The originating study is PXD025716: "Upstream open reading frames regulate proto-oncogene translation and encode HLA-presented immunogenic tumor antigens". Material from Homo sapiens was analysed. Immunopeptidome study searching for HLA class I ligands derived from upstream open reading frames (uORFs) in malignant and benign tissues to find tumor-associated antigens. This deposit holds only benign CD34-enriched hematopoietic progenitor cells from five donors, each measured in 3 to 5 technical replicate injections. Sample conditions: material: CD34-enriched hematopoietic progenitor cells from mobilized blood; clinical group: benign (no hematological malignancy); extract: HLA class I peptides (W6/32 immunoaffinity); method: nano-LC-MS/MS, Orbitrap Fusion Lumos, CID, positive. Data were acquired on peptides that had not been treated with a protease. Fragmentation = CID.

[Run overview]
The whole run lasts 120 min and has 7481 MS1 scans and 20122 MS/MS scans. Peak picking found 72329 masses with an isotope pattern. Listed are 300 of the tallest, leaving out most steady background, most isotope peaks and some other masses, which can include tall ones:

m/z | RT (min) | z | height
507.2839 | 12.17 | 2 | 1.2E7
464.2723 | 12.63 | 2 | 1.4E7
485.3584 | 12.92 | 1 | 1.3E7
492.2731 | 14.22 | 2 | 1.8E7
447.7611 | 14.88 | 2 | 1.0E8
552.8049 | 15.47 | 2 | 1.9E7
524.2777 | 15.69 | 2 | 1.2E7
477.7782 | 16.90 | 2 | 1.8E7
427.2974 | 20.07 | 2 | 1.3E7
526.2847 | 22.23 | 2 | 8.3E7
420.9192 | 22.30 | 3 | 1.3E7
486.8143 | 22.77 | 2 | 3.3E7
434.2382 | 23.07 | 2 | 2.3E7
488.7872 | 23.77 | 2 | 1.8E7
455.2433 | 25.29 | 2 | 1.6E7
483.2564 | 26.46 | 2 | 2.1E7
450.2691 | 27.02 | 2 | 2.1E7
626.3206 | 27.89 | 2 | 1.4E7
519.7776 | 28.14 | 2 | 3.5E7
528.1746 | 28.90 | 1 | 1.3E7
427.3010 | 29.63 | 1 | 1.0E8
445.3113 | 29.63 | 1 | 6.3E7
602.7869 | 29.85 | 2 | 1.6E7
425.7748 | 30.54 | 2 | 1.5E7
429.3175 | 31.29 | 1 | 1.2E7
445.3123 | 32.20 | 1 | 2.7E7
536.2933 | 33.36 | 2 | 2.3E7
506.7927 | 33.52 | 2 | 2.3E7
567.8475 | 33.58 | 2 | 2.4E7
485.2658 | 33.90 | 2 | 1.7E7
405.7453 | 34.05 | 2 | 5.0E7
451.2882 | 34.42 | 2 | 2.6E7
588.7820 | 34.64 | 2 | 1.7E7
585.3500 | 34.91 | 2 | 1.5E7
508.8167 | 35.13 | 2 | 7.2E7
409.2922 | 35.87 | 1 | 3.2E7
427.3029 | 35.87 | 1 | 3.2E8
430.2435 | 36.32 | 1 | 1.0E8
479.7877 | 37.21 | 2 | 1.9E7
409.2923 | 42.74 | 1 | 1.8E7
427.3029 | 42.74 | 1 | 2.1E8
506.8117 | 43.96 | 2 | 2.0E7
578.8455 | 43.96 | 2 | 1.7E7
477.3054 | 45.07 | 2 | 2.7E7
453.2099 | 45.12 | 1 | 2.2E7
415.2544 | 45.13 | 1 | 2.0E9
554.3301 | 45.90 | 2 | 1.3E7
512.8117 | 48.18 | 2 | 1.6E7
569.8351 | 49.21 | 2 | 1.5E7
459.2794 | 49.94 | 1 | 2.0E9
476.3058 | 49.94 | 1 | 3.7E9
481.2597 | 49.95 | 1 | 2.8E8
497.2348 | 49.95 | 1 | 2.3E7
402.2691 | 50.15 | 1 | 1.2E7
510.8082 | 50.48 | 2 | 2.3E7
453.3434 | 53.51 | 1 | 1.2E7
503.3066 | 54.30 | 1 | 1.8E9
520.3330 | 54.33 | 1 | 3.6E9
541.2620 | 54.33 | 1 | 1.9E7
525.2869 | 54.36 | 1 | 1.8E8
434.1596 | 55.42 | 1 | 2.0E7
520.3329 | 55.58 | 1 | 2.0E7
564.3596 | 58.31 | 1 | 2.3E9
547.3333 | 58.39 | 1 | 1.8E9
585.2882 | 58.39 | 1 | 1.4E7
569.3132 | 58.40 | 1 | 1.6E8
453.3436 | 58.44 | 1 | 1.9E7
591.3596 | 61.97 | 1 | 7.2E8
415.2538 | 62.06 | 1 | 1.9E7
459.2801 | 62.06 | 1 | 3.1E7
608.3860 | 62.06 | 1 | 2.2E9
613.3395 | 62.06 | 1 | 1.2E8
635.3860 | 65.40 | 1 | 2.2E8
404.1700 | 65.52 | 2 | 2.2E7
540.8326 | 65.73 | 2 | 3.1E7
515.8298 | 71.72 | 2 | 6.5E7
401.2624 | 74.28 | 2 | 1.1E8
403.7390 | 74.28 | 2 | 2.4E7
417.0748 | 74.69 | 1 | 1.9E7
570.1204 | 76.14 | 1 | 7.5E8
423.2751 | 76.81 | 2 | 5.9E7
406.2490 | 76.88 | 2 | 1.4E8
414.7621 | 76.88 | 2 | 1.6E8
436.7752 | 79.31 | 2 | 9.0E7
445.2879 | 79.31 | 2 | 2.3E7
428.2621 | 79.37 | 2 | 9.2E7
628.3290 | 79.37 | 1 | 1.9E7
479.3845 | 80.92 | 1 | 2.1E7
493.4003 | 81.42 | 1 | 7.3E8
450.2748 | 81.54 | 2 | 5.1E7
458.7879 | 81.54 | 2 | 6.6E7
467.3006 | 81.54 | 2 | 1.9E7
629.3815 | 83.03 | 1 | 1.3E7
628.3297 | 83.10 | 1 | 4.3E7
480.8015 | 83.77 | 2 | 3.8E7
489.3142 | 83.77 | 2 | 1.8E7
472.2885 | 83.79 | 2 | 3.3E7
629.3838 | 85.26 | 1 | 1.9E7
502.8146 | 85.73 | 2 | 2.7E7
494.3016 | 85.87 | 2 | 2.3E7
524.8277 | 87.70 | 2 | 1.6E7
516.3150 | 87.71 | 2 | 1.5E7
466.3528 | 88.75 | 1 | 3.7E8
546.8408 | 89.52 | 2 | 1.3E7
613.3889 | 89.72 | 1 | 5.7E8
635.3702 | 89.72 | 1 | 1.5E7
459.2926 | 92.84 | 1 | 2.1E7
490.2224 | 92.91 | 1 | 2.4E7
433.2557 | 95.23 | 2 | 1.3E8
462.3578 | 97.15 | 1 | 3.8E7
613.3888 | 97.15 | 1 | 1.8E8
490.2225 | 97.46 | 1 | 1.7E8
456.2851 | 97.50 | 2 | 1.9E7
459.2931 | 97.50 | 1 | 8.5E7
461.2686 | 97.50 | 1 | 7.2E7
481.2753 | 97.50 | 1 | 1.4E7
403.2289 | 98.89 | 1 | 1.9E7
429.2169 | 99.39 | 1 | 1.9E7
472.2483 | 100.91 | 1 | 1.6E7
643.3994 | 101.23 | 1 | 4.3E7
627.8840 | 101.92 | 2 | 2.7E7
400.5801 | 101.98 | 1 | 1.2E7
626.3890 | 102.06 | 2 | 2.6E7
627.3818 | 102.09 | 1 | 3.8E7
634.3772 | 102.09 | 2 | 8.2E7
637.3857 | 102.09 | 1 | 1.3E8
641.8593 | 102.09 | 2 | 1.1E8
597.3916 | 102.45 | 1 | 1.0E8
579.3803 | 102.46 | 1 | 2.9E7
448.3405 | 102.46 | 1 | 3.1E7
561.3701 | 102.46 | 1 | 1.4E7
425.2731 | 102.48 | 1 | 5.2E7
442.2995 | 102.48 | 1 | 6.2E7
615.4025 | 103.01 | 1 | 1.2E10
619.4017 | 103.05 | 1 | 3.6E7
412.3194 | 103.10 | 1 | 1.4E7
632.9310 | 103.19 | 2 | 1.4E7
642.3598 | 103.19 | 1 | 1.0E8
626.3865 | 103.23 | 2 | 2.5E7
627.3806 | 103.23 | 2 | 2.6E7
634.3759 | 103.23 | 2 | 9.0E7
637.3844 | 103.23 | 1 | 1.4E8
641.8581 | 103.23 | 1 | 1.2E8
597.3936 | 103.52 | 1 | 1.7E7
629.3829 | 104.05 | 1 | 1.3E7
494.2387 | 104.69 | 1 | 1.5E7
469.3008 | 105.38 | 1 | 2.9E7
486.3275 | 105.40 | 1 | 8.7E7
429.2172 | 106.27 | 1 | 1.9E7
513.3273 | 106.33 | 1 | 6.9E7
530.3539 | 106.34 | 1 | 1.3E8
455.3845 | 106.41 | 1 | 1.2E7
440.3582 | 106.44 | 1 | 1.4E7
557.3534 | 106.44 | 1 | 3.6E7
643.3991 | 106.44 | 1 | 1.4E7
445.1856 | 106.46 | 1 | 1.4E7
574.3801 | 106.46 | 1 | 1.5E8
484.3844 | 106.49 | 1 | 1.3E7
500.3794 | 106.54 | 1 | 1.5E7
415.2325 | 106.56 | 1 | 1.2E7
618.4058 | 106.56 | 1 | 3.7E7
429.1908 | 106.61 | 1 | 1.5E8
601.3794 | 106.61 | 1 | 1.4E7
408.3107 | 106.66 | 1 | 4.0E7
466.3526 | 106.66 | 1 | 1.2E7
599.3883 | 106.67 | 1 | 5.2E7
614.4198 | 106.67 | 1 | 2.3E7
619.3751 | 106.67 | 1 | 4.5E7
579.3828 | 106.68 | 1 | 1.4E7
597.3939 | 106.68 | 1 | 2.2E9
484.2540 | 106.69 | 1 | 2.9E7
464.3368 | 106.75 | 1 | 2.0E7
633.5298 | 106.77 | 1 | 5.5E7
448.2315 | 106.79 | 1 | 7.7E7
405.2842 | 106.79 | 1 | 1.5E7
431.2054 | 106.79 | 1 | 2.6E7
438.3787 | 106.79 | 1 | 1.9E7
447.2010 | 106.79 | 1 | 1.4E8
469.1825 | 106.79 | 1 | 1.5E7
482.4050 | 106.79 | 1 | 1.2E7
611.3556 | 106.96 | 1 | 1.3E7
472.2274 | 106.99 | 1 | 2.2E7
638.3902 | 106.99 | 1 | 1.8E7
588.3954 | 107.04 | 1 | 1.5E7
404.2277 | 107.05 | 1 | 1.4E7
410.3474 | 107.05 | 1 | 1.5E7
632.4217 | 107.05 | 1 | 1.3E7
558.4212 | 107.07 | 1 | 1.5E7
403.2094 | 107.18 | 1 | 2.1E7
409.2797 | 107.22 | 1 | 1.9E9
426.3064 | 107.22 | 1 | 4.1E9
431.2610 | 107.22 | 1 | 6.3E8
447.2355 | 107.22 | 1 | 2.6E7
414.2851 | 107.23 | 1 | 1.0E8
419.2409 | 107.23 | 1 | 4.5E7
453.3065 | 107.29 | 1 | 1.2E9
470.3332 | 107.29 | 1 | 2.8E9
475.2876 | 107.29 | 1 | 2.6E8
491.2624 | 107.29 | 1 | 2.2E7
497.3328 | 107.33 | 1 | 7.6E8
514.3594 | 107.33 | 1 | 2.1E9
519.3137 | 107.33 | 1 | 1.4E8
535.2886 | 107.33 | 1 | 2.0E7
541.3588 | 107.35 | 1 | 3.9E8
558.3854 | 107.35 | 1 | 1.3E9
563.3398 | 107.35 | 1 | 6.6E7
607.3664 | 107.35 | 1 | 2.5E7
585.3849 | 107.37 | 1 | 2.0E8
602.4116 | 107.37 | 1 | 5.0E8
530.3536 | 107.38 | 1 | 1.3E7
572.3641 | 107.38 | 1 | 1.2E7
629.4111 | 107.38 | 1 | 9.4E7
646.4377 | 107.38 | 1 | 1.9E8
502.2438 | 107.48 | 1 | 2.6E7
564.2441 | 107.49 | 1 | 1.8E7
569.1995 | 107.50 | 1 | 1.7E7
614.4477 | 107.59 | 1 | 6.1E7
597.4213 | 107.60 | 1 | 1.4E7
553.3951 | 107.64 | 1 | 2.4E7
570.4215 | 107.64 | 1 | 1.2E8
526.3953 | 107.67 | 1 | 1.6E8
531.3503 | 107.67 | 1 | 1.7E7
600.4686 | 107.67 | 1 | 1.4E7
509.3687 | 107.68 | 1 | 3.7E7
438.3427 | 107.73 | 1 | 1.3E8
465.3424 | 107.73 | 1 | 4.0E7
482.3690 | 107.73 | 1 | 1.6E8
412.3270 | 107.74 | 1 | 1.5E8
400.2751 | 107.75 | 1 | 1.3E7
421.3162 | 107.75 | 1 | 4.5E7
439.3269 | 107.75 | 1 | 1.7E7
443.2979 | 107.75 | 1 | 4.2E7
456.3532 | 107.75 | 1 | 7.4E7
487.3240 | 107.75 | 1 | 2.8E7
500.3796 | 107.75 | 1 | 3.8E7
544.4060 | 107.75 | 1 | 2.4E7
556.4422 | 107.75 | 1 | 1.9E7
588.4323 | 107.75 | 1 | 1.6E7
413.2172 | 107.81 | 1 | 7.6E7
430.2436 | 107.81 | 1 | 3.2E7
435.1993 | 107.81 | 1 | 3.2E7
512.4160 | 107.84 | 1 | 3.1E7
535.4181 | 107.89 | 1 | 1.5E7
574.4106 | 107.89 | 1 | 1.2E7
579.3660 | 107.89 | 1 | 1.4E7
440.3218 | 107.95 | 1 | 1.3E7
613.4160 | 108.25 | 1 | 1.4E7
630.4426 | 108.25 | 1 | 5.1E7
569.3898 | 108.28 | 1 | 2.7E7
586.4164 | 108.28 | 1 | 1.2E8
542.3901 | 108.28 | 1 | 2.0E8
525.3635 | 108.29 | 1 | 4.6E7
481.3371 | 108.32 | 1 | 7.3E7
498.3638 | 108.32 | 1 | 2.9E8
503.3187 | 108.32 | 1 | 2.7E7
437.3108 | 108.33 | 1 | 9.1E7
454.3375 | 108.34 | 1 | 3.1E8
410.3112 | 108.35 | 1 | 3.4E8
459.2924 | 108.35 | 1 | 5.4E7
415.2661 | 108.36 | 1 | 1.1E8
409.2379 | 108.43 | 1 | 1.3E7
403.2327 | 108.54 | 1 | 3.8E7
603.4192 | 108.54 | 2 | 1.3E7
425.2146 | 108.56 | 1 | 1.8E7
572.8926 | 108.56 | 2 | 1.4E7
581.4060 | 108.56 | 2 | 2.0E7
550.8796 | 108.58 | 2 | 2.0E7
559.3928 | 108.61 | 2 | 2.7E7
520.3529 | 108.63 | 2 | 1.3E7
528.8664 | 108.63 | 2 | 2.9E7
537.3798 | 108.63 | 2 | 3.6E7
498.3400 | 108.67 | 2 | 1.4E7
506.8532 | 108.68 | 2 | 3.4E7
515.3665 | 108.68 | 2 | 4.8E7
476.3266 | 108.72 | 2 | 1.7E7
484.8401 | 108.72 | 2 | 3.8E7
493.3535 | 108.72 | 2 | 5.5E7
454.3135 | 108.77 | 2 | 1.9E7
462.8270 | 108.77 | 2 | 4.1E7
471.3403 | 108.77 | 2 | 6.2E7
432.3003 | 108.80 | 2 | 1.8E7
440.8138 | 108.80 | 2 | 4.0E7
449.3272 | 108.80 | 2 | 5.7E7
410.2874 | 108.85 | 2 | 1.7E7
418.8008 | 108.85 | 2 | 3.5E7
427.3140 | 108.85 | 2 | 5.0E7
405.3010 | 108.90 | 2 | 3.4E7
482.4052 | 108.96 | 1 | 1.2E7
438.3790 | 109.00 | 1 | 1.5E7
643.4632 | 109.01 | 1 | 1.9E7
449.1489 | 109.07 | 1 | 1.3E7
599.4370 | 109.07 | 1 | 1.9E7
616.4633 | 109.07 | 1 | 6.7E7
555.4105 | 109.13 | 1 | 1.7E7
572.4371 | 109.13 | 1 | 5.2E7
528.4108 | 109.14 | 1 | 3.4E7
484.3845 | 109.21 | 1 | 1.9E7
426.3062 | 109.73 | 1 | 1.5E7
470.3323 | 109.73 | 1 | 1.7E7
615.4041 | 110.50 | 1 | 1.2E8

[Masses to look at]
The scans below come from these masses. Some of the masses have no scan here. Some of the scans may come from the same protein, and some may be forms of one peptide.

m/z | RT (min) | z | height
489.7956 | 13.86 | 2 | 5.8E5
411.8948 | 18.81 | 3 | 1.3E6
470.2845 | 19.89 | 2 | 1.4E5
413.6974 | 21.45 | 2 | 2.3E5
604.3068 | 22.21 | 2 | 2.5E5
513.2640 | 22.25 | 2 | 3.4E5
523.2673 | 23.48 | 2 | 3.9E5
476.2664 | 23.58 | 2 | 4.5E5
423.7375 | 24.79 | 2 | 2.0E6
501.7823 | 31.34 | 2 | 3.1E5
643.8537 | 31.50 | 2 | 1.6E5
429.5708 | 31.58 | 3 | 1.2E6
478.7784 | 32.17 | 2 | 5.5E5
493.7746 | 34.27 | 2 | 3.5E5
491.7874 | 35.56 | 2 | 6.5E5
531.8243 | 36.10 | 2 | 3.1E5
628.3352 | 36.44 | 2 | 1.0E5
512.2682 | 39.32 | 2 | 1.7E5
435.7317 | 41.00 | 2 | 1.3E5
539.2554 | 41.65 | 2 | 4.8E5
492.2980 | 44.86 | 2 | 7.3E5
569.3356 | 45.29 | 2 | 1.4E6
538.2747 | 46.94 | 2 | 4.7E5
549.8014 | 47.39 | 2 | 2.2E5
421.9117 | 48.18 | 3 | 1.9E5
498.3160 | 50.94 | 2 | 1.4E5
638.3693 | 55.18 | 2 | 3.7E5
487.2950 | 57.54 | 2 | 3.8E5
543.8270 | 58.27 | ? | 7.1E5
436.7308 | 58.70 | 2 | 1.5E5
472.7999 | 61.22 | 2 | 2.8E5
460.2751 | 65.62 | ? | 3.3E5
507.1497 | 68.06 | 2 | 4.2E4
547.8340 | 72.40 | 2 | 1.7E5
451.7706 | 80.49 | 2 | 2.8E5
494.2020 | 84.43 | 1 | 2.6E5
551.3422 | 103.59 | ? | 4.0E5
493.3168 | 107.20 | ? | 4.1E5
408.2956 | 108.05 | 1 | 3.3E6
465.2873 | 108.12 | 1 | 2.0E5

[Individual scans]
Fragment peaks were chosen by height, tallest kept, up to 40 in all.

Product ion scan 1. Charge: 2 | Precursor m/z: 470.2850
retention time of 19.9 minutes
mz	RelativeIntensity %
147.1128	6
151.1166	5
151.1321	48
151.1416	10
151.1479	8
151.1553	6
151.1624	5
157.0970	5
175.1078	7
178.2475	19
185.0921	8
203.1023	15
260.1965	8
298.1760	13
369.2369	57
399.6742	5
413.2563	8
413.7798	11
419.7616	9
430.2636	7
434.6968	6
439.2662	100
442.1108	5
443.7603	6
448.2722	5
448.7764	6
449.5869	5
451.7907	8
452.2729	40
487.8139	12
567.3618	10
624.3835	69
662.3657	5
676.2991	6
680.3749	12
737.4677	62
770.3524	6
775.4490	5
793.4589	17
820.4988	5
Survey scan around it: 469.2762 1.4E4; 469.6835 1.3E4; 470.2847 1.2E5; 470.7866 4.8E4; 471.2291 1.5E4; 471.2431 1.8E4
Top candidate: TTLGHAVLK [99%]
Identified fragments:
624.3835,y6
737.4677,y7
369.2369,y7^2
793.4589,b8
203.1023,b2
298.1760,b3-H2O
680.3749,b7
567.3618,y5
419.7616,y8^2
260.1965,y2
185.0921,b2-H2O
175.1078,a2
147.1128,y1
820.4988,y8-H2O
775.4490,b8-H2O
662.3657,b7-H2O

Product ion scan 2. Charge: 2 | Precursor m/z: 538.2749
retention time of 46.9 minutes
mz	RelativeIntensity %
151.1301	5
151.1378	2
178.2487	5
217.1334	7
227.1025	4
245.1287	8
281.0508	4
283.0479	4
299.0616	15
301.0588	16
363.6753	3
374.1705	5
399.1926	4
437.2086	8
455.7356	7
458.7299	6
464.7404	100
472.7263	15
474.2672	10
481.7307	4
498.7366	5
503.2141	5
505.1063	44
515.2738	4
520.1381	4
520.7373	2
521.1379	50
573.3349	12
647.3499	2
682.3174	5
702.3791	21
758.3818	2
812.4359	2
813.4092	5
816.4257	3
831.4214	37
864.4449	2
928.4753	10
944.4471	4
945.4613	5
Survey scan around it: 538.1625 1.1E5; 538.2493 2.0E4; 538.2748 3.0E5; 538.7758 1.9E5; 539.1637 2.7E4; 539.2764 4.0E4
Top candidate: FPEEVRDAL [99%]
Identified fragments:
464.7404,y8^2
831.4214,y7
702.3791,y6
472.7263,b8^2
573.3349,y5
928.4753,y8
474.2672,y4
245.1287,b2
437.2086,b7^2
217.1334,a2
455.7356,y8-H2O^2
374.1705,b3
813.4092,y7-H2O
503.2141,b4
227.1025,internal-PE
944.4471,b8
758.3818,b6

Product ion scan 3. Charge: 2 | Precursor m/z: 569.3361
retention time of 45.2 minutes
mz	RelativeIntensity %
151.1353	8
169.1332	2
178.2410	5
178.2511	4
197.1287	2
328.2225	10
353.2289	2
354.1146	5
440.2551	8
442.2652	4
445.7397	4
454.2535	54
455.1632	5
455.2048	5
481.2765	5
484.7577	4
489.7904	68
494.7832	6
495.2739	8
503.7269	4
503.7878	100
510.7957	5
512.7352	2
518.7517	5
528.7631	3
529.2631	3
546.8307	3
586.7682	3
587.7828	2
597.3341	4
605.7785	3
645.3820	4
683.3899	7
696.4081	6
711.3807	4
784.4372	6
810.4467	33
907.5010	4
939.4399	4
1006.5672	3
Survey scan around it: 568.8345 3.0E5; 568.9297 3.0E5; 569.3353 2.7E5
Top candidate: VPRTLENPVL [99%]
Identified fragments:
503.7878,b9^2
454.2535,b8^2
810.4467,b7
328.2225,y3
495.2739,b9-NH3^2
494.7832,b9-H2O^2
696.4081,b6
510.7957,y9-H2O^2
445.7397,b8-NH3^2
597.3341,internal-PRTLE
907.5010,b8
711.3807,internal-PRTLEN
442.2652,y4
1006.5672,b9
197.1287,b2
353.2289,b3
169.1332,a2

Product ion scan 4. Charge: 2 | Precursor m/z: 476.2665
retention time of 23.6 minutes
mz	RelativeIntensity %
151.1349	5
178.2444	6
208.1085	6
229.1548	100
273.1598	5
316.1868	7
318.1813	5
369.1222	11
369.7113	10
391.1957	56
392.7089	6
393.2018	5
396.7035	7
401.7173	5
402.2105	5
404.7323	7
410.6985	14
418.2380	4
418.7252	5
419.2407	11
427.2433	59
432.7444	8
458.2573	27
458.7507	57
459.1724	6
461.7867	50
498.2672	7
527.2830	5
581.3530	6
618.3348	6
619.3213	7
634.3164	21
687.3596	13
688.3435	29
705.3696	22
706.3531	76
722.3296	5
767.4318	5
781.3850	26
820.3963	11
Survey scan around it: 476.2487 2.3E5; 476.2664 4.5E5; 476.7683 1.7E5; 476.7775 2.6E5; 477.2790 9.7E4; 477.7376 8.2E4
Top candidate: QPKAGPGSPL [90%]
Identified fragments:
229.1548,y2
706.3531,b8-NH3
705.3696,b8-H2O
316.1868,y3
619.3213,b7-NH3
208.1085,b2-H2O
618.3348,b7-H2O
401.7173,b9-H2O^2
402.2105,b9-NH3^2
527.2830,y6

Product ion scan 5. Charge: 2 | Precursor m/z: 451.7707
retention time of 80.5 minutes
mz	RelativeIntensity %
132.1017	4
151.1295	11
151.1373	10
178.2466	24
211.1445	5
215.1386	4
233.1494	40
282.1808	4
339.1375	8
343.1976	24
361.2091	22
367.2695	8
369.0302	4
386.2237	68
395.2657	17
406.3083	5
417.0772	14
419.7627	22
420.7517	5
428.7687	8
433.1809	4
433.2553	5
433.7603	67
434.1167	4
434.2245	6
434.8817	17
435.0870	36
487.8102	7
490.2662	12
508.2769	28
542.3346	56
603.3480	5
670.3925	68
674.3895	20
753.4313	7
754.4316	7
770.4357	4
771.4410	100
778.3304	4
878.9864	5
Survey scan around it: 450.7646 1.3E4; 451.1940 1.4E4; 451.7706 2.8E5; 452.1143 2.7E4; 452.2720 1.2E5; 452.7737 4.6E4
Top candidate: LPALFGATL [98%]
Identified fragments:
771.4410,b8
670.3925,b7
542.3346,b5
233.1494,y2
508.2769,y5
343.1976,y4-H2O
361.2091,y4
674.3895,y7-H2O
395.2657,b4
490.2662,y5-H2O
367.2695,a4
753.4313,b8-H2O
211.1445,b2
603.3480,y6-H2O
132.1017,y1
282.1808,b3
215.1386,y2-H2O

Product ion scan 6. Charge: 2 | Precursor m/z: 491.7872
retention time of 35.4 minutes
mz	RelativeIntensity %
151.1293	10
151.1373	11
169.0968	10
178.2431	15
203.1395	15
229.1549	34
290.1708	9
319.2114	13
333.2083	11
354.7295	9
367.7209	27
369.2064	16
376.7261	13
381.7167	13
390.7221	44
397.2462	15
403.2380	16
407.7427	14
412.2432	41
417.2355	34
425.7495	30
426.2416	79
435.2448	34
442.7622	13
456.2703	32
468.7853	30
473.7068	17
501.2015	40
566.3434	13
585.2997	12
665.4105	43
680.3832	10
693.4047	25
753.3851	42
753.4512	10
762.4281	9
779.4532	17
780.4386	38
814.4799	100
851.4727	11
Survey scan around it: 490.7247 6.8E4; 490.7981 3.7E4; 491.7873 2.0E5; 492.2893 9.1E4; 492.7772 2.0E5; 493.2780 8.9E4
Top candidate: APPSRLASAL [99%]
Identified fragments:
814.4799,y8
426.2416,b9^2
390.7221,b8^2
665.4105,a7
780.4386,b8
417.2355,b9-H2O^2
456.2703,y9^2
693.4047,b7
203.1395,y2
407.7427,y8^2
381.7167,b8-H2O^2
851.4727,b9
169.0968,b2
762.4281,b8-H2O
290.1708,y3

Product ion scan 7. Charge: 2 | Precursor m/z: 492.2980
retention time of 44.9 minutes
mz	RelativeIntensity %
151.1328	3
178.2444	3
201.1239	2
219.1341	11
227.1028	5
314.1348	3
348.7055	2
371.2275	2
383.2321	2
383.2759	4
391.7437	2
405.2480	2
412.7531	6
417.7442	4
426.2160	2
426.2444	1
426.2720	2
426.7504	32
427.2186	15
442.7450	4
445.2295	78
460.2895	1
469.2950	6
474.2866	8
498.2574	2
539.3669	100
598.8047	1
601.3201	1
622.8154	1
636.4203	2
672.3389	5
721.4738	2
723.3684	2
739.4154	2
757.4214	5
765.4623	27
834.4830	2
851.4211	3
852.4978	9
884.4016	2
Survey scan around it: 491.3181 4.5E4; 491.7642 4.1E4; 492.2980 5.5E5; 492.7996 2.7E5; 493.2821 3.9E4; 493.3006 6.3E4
Top candidate: LIRGVPESL [99%]
Identified fragments:
539.3669,b5
445.2295,y4
426.7504,b8^2
765.4623,b7
427.2186,y4-H2O
219.1341,y2
852.4978,b8
757.4214,y7
227.1028,internal-PE
417.7442,b8-H2O^2
383.2759,b3
314.1348,internal-PES
383.2321,b7^2
201.1239,y2-H2O
739.4154,y7-H2O
636.4203,b6
834.4830,b8-H2O
601.3201,y6

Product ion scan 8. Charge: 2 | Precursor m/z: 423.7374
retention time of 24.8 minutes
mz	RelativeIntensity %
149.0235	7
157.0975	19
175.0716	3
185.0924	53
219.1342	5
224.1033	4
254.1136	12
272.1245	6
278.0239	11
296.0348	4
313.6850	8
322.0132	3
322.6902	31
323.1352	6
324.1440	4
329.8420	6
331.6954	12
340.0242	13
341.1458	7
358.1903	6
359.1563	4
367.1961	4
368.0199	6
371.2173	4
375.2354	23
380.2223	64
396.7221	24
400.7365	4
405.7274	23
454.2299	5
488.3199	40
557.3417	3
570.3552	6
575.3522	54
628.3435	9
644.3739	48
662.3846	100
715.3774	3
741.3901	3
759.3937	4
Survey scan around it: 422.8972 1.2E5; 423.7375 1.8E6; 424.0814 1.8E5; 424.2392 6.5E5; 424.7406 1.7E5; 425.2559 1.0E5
Top candidate: SPSSIRSL [99%]
Identified fragments:
662.3846,y6
380.2223,y7^2
575.3522,y5
185.0924,b2
644.3739,y6-H2O
488.3199,y4
322.6902,y6-H2O^2
375.2354,y3
157.0975,a2
331.6954,y6^2
254.1136,b3-H2O
628.3435,b6
341.1458,b4-H2O
272.1245,b3
358.1903,b7^2
454.2299,b5-H2O
219.1342,y2
371.2173,y7-H2O^2
359.1563,b4
175.0716,internal-SS
557.3417,y5-H2O
715.3774,b7

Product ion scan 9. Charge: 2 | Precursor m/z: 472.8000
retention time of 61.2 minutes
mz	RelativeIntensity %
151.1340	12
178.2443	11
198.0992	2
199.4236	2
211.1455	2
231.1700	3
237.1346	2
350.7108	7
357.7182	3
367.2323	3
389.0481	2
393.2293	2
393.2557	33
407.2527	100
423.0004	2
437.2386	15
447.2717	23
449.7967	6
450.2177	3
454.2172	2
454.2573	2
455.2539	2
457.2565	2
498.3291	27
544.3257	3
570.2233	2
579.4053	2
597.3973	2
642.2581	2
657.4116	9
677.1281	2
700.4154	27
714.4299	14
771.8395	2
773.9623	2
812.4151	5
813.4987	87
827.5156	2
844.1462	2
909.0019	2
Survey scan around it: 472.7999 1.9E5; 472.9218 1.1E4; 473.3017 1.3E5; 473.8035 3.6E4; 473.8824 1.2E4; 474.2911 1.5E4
Top candidate: LPHVPLGVI [99%]
Identified fragments:
407.2527,b8^2
813.4987,b8
498.3291,y5
447.2717,b4
714.4299,b7
657.4116,b6
231.1700,y2
544.3257,b5
367.2323,internal-VPLG
357.7182,b7^2
597.3973,y6
237.1346,internal-HV
211.1455,b2

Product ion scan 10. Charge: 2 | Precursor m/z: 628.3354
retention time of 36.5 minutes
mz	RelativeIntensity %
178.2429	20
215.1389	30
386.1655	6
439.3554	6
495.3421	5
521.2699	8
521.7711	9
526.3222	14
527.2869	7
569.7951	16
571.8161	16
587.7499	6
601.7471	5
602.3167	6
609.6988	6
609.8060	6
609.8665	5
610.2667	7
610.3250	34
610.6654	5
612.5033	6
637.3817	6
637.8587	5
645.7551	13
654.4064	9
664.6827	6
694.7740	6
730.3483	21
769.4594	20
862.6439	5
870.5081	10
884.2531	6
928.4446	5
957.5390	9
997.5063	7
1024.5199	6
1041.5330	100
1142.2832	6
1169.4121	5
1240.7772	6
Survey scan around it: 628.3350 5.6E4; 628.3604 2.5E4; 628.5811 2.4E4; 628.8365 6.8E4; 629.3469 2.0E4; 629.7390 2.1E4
Top candidate: SPNSTSRPTLPV [99%]
Identified fragments:
1041.5330,b10
215.1389,y2
730.3483,b7
769.4594,y7
569.7951,b11^2
526.3222,y5
870.5081,y8
521.7711,b10^2 13C
957.5390,y9
521.2699,b10^2
527.2869,y10-H2O^2
1024.5199,b10-NH3
386.1655,b4
928.4446,b9

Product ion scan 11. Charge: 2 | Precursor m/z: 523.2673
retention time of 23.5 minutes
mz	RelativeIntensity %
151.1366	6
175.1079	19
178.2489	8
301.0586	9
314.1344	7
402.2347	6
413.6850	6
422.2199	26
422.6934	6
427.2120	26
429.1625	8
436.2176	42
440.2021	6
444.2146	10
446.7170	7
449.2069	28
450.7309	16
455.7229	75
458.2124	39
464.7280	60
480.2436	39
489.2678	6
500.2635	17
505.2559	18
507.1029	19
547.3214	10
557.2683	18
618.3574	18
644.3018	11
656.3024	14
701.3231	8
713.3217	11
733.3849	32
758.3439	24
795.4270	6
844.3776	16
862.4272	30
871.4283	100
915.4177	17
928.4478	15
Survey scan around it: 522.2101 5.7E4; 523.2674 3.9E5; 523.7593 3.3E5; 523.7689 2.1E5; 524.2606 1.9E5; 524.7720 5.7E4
Top candidate: SPRSESGGLGV [99%]
Identified fragments:
871.4283,b9
455.7229,b10-H2O^2
464.7280,b10^2
436.2176,b9^2
422.2199,y9-H2O^2
427.2120,b9-H2O^2
758.3439,b8
175.1079,y2
557.2683,b5
928.4478,b10
644.3018,b6
701.3231,b7
489.2678,y6
402.2347,y5

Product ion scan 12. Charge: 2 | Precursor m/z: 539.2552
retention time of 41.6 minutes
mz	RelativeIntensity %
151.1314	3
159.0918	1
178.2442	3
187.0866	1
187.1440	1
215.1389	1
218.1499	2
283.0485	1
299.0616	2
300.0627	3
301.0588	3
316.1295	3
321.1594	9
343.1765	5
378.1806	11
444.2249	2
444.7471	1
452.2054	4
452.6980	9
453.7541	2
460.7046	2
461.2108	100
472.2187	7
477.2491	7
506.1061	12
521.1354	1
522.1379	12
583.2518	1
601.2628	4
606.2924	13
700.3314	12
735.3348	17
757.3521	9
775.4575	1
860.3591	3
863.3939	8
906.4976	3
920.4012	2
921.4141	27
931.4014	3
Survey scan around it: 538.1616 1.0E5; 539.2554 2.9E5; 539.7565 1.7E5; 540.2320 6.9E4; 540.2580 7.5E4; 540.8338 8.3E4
Top candidate: GVWEEVGCAK [99%]
Identified fragments:
461.2108,y8^2
921.4141,y8
735.3348,y7
606.2924,y6
700.3314,b6
378.1806,y4
757.3521,b7
321.1594,y3
452.6980,y8-NH3^2
472.2187,b4
477.2491,y5
343.1765,b3
601.2628,b5
452.2054,y8-H2O^2
316.1295,internal-WE
860.3591,b8
931.4014,b9
218.1499,y2
444.2249,a4
583.2518,b5-H2O
159.0918,imm(W)

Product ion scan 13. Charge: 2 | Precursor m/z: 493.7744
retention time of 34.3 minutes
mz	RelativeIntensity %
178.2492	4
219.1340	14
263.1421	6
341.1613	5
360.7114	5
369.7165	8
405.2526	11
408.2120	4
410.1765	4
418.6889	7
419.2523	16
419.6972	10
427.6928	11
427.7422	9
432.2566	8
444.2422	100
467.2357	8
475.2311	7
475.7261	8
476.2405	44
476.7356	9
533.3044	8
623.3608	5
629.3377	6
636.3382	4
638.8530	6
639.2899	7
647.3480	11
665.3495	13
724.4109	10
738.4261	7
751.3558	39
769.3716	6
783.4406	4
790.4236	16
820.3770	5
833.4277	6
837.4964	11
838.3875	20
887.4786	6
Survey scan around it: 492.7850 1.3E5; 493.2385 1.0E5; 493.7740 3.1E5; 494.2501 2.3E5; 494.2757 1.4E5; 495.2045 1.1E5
Top candidate: VPGNRVTIM [99%]
Identified fragments:
444.2422,y8^2
790.4236,y7
419.2523,b8^2
837.4964,b8
724.4109,b7
887.4786,y8
263.1421,y2
623.3608,b6

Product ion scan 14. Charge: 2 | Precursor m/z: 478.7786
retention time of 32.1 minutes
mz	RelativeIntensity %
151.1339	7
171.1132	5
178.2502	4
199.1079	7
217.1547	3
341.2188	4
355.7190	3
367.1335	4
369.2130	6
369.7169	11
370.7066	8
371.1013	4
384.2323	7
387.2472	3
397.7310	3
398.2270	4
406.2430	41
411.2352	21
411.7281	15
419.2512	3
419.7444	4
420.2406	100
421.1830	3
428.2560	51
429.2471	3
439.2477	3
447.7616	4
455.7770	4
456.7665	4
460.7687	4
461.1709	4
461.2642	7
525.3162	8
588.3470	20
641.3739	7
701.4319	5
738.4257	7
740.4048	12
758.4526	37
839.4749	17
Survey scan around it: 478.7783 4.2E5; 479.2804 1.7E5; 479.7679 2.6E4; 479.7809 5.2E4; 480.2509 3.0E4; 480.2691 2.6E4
Top candidate: TPGIRTNVV [99%]
Identified fragments:
420.2406,b8^2
428.2560,y8^2
758.4526,y7
411.2352,b8-H2O^2
588.3470,y5
839.4749,b8
411.7281,b8-NH3^2
740.4048,b7
370.7066,b7^2
525.3162,b5
199.1079,b2
369.2130,b4
701.4319,y6
171.1132,a2
341.2188,a4
419.7444,y8-NH3^2
217.1547,y2
419.2512,y8-H2O^2

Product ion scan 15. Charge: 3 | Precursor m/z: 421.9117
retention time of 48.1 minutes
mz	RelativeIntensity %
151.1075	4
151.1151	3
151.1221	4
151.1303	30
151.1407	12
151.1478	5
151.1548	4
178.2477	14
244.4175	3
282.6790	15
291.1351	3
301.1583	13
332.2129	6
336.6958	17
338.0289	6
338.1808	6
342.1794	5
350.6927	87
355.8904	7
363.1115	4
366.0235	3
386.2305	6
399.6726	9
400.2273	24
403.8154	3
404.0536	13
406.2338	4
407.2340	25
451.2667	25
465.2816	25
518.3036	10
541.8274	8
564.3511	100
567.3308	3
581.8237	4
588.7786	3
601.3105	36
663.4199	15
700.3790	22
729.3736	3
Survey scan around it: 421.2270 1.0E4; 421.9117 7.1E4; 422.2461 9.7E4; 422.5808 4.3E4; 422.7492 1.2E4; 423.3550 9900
Top candidate: KTWNAVLLRY [99%]
Identified fragments:
564.3511,y4
350.6927,b6^2
601.3105,b5
451.2667,y3
407.2340,b7^2
700.3790,b6
282.6790,y4^2
663.4199,y5
301.1583,b5^2
541.8274,b9^2
338.1808,y2
332.2129,y5^2
342.1794,b6-NH3^2

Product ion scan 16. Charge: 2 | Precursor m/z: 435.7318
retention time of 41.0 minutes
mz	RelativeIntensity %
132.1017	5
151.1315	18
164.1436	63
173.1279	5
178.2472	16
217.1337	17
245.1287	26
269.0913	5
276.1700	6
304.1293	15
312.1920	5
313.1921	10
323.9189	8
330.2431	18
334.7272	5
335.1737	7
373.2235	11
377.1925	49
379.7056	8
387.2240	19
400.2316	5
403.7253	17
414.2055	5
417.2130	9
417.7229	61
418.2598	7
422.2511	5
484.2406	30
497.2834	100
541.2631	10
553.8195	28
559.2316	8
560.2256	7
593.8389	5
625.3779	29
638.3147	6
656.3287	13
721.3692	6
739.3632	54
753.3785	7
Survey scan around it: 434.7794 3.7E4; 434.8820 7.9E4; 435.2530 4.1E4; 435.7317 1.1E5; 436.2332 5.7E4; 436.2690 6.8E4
Top candidate: VPTDAGPTL [99%]
Identified fragments:
739.3632,b8
484.2406,b5
387.2240,y4
656.3287,y7-H2O
541.2631,b6
753.3785,y8-H2O
638.3147,b7
132.1017,y1
312.1920,y3-H2O

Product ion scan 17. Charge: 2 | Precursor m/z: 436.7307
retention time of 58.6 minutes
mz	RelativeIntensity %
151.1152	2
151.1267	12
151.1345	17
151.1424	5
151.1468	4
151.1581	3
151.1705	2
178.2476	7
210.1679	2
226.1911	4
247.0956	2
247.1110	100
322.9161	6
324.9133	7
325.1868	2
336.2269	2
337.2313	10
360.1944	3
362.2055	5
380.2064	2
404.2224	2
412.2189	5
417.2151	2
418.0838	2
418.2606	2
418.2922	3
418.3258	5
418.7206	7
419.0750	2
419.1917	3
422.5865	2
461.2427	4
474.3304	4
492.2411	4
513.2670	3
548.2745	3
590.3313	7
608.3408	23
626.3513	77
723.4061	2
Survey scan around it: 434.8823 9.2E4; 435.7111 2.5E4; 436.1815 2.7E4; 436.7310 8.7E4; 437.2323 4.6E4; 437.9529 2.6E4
Top candidate: GPLGSTIPM [99%]
Identified fragments:
247.1110,y2
626.3513,b7
608.3408,b7-H2O
412.2189,b5
461.2427,y4
548.2745,y5
513.2670,b6
360.1944,y3
723.4061,b8
325.1868,b4

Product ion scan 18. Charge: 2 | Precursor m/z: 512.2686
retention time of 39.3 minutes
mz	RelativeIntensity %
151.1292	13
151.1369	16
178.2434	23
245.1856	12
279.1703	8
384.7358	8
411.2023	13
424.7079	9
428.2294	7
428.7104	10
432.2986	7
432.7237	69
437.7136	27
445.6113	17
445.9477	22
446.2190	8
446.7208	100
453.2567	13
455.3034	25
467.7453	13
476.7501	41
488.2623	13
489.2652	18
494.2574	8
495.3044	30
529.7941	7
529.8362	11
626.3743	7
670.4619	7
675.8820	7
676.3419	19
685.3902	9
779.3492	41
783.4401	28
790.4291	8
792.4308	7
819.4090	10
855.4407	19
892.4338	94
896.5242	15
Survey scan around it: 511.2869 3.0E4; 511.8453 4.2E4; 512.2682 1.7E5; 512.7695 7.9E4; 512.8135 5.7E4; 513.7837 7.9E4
Top candidate: APYRSTCLL [99%]
Identified fragments:
446.7208,b8^2
892.4338,b8
779.3492,b7
476.7501,y8^2
437.7136,b8-H2O^2
855.4407,y7
676.3419,b6
488.2623,b4
467.7453,y8-H2O^2
245.1856,y2

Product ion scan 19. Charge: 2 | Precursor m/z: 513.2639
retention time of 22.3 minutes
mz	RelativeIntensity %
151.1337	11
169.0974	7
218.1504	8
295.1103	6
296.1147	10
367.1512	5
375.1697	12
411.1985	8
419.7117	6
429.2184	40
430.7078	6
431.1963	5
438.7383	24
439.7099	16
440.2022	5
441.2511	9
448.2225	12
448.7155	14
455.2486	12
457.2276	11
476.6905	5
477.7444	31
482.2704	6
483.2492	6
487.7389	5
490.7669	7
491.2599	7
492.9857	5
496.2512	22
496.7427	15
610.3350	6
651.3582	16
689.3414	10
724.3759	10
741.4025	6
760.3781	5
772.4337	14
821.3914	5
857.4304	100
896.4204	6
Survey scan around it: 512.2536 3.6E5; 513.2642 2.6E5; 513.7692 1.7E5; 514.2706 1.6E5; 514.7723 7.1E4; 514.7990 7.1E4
Top candidate: APPASRAPQM [99%]
Identified fragments:
857.4304,y8
429.2184,y8^2
477.7444,y9^2
438.7383,b9^2
651.3582,b7
375.1697,y3
689.3414,y6
169.0974,b2
760.3781,y7

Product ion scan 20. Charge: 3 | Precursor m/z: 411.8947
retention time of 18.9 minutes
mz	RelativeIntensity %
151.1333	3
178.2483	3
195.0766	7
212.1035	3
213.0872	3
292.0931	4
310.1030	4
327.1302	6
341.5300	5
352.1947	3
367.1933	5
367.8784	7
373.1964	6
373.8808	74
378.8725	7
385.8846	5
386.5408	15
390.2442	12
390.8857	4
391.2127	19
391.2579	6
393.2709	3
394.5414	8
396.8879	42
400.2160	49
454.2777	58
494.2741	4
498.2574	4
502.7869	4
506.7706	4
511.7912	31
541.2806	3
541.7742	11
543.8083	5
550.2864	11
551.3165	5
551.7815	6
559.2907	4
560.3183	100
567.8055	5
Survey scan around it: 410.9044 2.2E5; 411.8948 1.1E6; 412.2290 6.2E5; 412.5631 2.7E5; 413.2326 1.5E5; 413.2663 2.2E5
Top candidate: NPDYRKRVSV [90%]
Identified fragments:
560.3183,y9^2
373.8808,y9^3
454.2777,y7^2
511.7912,y8^2
550.2864,b9-NH3^2
195.0766,b2-NH3
327.1302,b3
341.5300,y8^3
551.3165,y9-H2O^2
502.7869,y8-H2O^2
310.1030,b3-NH3
506.7706,b8-NH3^2
213.0872,internal-PD
212.1035,b2

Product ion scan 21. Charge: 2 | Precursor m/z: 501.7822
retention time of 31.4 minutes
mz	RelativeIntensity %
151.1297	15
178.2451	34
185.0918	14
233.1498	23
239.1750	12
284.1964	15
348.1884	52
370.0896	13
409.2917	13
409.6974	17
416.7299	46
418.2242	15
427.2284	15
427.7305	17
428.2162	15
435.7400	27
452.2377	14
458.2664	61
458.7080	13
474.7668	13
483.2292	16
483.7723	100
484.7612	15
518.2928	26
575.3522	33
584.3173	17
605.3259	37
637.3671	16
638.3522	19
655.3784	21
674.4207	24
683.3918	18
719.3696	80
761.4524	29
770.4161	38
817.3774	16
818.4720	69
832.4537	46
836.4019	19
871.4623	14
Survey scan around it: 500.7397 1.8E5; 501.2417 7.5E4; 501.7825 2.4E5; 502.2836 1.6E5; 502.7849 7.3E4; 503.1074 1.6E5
Top candidate: GLLNSGISNK [99%]
Identified fragments:
719.3696,y7
348.1884,y3
832.4537,y8
416.7299,y8^2
605.3259,y6
518.2928,y5
655.3784,b7
638.3522,b7-NH3
637.3671,b7-H2O
284.1964,b3

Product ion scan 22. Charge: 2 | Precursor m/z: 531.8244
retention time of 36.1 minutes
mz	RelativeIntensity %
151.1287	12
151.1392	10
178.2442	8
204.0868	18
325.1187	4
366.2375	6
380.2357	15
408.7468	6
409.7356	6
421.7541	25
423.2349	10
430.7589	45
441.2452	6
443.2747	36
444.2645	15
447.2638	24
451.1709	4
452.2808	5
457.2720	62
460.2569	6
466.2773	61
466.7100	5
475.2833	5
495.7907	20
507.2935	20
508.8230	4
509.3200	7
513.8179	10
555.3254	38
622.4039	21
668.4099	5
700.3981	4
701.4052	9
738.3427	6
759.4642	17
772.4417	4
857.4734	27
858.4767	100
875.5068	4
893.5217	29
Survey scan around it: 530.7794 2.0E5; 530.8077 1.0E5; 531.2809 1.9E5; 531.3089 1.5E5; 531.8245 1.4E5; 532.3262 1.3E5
Top candidate: APRIALHTAL [99%]
Identified fragments:
457.2720,b9-H2O^2
466.2773,b9^2
430.7589,b8^2
421.7541,b8-H2O^2
622.4039,b6
759.4642,b7
380.2357,b7^2
423.2349,y4-H2O
509.3200,b5
441.2452,y4

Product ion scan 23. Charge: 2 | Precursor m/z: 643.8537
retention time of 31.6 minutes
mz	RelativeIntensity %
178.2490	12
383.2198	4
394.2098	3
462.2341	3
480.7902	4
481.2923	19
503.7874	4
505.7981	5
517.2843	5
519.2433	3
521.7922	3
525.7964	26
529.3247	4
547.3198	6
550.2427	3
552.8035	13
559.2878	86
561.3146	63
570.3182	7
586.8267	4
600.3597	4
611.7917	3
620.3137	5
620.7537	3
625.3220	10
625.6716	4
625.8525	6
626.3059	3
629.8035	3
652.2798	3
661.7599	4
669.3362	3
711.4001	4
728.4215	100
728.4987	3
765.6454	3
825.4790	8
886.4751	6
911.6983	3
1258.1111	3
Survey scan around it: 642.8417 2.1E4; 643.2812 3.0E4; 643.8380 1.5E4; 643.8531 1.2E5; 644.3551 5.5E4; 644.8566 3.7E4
Top candidate: FPRKAQPPQAF [99%]
Identified fragments:
728.4215,b6
559.2878,y5
561.3146,b10^2
525.7964,b9^2
552.8035,b10-NH3^2
825.4790,b7
570.3182,y10^2
886.4751,y8
517.2843,b9-NH3^2
711.4001,b6-NH3
529.3247,b4
383.2198,b3-H2O
600.3597,b5
521.7922,y9^2
462.2341,y4
394.2098,internal-AQPP

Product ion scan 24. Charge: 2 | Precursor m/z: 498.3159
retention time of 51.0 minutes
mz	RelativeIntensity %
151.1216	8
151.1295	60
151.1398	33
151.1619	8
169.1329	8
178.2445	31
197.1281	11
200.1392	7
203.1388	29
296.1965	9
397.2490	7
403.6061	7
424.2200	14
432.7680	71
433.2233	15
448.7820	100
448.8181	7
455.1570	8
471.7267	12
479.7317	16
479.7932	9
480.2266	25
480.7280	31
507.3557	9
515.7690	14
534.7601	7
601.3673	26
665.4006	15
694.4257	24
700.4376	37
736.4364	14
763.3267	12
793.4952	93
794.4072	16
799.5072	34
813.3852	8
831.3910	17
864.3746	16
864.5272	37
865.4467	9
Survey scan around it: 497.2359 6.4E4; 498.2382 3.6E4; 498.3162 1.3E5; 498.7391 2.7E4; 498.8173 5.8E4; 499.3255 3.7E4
Top candidate: VPVVIRAEL [95%]; or VPVVIREAL [5%]
Identified fragments under the best match:
448.7820,y8^2
432.7680,b8^2
864.5272,b8
700.4376,y6
799.5072,y7
601.3673,y5
197.1281,b2
296.1965,b3
169.1329,a2

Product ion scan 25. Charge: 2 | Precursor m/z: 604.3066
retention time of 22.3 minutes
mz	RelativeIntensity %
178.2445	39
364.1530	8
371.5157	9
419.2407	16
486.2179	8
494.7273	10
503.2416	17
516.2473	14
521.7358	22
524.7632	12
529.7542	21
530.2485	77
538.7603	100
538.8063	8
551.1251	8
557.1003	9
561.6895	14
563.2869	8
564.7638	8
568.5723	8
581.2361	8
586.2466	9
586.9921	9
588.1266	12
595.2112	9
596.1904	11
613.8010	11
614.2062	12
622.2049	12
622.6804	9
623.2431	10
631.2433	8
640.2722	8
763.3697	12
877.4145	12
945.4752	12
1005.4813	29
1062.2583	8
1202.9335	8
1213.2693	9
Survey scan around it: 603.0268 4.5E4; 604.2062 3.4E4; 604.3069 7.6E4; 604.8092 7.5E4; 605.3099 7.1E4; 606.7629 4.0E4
Top candidate: YVRETNNQAL [99%]
Identified fragments:
538.7603,b9^2
530.2485,b9-NH3^2
1005.4813,b8
529.7542,b9-H2O^2
503.2416,b8^2
419.2407,b3
877.4145,b7
945.4752,y8
763.3697,b6
494.7273,b8-NH3^2

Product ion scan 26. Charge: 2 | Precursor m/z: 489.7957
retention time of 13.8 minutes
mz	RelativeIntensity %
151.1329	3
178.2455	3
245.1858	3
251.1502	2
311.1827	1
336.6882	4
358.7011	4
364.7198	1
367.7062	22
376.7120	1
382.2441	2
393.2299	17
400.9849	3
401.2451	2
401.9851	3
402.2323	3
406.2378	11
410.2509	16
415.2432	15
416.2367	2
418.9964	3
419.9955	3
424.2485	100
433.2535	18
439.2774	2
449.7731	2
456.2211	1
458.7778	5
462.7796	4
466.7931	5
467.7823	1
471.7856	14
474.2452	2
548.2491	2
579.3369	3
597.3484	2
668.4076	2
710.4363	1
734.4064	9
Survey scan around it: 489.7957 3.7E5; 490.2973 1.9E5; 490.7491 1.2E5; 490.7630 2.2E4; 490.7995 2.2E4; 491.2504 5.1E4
Top candidate: GPRKGTHLL [99%]
Identified fragments:
424.2485,b8^2
367.7062,b7^2
415.2432,b8-H2O^2
734.4064,b7
358.7011,b7-H2O^2
245.1858,y2
579.3369,b6-H2O
439.2774,b4
668.4076,y6
382.2441,y3
597.3484,b6
251.1502,internal-HL
311.1827,b3

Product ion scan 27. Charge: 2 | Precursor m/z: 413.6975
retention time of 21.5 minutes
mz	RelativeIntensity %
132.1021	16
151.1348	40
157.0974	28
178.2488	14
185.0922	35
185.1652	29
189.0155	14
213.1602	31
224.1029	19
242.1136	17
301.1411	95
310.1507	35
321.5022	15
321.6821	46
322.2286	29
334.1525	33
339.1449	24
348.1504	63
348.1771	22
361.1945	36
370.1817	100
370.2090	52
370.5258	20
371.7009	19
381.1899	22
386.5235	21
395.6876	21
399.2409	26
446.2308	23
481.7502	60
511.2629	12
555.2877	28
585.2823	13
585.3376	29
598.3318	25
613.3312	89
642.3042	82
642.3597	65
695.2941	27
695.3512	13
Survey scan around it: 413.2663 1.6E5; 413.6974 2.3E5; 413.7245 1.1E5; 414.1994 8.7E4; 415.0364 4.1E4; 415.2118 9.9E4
Top candidate: SPGGAHGML [99%]
Identified fragments:
370.1817,y8^2
642.3042,y7
348.1504,b8^2
185.0922,b2
157.0974,a2
695.2941,b8
339.1449,b8-H2O^2
224.1029,b3-H2O
242.1136,b3
132.1021,y1
585.2823,y6

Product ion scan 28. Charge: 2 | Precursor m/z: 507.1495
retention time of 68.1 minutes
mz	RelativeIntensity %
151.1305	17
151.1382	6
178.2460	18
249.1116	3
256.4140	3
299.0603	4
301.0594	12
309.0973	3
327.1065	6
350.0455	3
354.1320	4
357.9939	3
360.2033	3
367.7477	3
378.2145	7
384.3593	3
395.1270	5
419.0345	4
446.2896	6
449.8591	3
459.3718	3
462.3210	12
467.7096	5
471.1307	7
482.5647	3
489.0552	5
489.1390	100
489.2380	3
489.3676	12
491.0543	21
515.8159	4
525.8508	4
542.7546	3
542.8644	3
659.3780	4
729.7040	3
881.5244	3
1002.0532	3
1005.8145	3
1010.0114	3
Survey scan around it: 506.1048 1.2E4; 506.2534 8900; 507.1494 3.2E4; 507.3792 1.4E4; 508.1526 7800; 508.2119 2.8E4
Top candidate: not identified

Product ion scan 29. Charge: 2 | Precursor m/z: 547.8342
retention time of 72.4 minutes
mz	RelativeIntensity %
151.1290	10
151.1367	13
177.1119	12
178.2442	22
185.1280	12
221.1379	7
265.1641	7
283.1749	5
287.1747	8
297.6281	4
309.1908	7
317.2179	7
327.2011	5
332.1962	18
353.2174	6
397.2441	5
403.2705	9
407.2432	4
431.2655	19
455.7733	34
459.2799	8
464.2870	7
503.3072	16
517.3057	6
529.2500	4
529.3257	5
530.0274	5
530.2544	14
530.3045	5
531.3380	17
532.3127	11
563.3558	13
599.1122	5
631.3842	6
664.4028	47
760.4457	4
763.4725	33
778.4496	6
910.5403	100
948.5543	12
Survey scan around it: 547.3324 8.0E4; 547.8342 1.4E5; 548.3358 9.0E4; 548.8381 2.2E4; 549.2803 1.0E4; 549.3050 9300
Top candidate: ALFVTVFGLK [99%]
Identified fragments:
910.5403,y8
664.4028,y6
455.7733,y8^2
763.4725,y7
431.2655,b4
332.1962,b3
503.3072,y9-H2O^2
563.3558,y5
948.5543,b9
185.1280,b2
532.3127,b5
403.2705,a4
317.2179,y3
464.2870,y4
631.3842,b6
778.4496,b7
760.4457,b7-H2O

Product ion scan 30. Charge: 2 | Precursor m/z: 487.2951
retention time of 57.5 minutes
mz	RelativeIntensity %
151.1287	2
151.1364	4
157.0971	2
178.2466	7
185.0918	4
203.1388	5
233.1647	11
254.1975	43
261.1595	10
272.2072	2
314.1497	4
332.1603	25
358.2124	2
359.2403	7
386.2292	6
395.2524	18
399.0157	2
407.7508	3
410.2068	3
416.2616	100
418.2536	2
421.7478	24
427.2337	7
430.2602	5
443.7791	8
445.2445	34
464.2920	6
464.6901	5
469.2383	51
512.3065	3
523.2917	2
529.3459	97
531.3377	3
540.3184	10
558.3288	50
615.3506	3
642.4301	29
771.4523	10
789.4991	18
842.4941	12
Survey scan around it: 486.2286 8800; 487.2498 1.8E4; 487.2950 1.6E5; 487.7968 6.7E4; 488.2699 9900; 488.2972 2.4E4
Top candidate: SPFLLGRAL [99%]
Identified fragments:
416.2616,y4
529.3459,y5
558.3288,b5
445.2445,b4
642.4301,y6
332.1603,b3
421.7478,b8^2
395.2524,y7^2
789.4991,y7
842.4941,b8
233.1647,internal-FL-CO
261.1595,internal-FL
771.4523,b7
540.3184,b5-H2O
443.7791,y8^2
427.2337,b4-H2O
359.2403,y3
386.2292,b7^2
203.1388,y2
314.1497,b3-H2O
185.0918,b2
615.3506,b6
157.0971,a2
358.2124,internal-PFL

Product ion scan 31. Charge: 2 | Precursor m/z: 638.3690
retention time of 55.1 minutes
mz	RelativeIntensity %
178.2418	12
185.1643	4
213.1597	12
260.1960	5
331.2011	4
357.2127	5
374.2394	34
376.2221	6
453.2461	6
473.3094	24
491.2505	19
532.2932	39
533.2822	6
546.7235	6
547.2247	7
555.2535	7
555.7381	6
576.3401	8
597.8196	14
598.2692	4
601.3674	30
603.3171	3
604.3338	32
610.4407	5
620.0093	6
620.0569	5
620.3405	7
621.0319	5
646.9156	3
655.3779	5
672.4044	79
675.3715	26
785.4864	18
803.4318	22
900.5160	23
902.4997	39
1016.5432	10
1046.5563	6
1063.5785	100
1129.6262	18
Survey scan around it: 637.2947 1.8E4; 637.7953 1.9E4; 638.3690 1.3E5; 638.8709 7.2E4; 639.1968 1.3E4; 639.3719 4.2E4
Top candidate: IVYDIAQVNLK [99%]
Identified fragments:
1063.5785,y9
672.4044,y6
902.4997,b8
532.2932,y9^2
374.2394,y3
604.3338,b5
601.3674,y5
675.3715,b6
473.3094,y4
900.5160,y8
803.4318,b7
491.2505,b4
1129.6262,b10
785.4864,y7
213.1597,b2
1016.5432,b9
576.3401,a5
1046.5563,y9-NH3
376.2221,b3
260.1960,y2
357.2127,y3-NH3
655.3779,y6-NH3
185.1643,a2

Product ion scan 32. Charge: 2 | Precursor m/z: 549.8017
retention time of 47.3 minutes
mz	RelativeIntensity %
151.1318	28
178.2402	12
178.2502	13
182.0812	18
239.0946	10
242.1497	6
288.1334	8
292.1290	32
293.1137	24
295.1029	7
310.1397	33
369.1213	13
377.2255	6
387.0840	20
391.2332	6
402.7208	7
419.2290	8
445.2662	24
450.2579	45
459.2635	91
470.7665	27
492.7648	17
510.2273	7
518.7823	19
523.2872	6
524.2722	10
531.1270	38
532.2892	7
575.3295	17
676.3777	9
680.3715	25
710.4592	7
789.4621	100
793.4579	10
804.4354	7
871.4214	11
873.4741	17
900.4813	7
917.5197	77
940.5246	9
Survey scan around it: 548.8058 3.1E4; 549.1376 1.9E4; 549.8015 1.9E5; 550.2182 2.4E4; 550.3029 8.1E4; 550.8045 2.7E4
Top candidate: GTFIRTIQY [99%]
Identified fragments:
789.4621,b7
459.2635,b8^2
917.5197,b8
450.2579,b8-H2O^2
310.1397,y2
292.1290,y2-H2O
470.7665,y7^2
680.3715,y5
293.1137,y2-NH3
182.0812,y1
575.3295,b5
793.4579,y6
524.2722,y4
676.3777,b6
940.5246,y7
419.2290,b4
288.1334,b3-H2O
391.2332,a4
242.1497,internal-IQ

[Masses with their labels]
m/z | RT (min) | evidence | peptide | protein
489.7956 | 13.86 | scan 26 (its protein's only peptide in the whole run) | GPRKGTHLL | SUPT6H (rests on one peptide)
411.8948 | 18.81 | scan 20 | NPDYRKRVSV | JUP
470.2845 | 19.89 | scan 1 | TTLGHAVLK | CUL4A
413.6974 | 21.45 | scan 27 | SPGGAHGML | ARID3A
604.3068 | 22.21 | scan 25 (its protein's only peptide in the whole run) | YVRETNNQAL | GIMAP6 (rests on one peptide)
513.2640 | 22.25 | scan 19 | APPASRAPQM | CHCHD2 (or a close relative)
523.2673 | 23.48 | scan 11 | SPRSESGGLGV | PUM1 (or a close relative)
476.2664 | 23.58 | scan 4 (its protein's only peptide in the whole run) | QPKAGPGSPL | PTPN6 (rests on one peptide)
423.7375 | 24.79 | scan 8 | SPSSIRSL | MCM5
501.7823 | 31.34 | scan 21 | GLLNSGISNK | PRR14L
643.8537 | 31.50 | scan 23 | FPRKAQPPQAF | ARID3A
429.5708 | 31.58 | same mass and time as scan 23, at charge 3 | FPRKAQPPQAF | ARID3A
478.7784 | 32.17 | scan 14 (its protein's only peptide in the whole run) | TPGIRTNVV | TCOF1 (rests on one peptide)
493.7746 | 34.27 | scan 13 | VPGNRVTIM | MCM5
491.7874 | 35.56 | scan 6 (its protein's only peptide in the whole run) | APPSRLASAL | ZNHIT2 (rests on one peptide)
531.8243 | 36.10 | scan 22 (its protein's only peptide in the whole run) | APRIALHTAL | ORC3 (rests on one peptide)
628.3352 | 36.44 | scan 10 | SPNSTSRPTLPV | SZRD1
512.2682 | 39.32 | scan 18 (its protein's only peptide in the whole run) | APYRSTCLL | SUPT16H (rests on one peptide)
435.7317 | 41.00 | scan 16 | VPTDAGPTL | NYNRIN
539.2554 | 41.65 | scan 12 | GVWEEVGCAK | PSMG1
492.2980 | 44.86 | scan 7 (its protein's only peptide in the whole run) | LIRGVPESL | DDAH2 (rests on one peptide)
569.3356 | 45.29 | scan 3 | VPRTLENPVL | TRPV2
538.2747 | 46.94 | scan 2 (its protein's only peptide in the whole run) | FPEEVRDAL | GPSM2 (rests on one peptide)
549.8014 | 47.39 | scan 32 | GTFIRTIQY | VPS13B
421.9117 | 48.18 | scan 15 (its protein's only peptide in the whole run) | KTWNAVLLRY | GALE (rests on one peptide)
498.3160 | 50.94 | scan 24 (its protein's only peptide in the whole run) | VPVVIRAEL | CEP152 (rests on one peptide)
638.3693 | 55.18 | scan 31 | IVYDIAQVNLK | PARP1
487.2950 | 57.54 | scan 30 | SPFLLGRAL | IPO9
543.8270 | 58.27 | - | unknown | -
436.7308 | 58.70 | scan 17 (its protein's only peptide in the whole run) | GPLGSTIPM | DAZAP2 (rests on one peptide)
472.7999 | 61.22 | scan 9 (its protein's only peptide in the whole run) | LPHVPLGVI | AUP1 (rests on one peptide)
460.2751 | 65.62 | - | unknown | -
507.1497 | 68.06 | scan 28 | unknown | -
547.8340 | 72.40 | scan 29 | ALFVTVFGLK | TMEM107
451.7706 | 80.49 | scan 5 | LPALFGATL | RNF167
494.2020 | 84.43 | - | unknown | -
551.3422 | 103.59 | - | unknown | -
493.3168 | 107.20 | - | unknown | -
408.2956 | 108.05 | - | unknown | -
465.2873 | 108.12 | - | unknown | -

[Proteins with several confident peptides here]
- Scans 8 and 13: 2 peptides of DNA replication licensing factor MCM5 (MCM5, P33992). These scans cover residues 133-140 and 258-266 of its 734 residues.
- Scans 23 and 27: 2 peptides of AT-rich interactive domain-containing protein 3A (ARID3A, Q99856). These scans cover residues 173-183 and 362-370 of its 593 residues.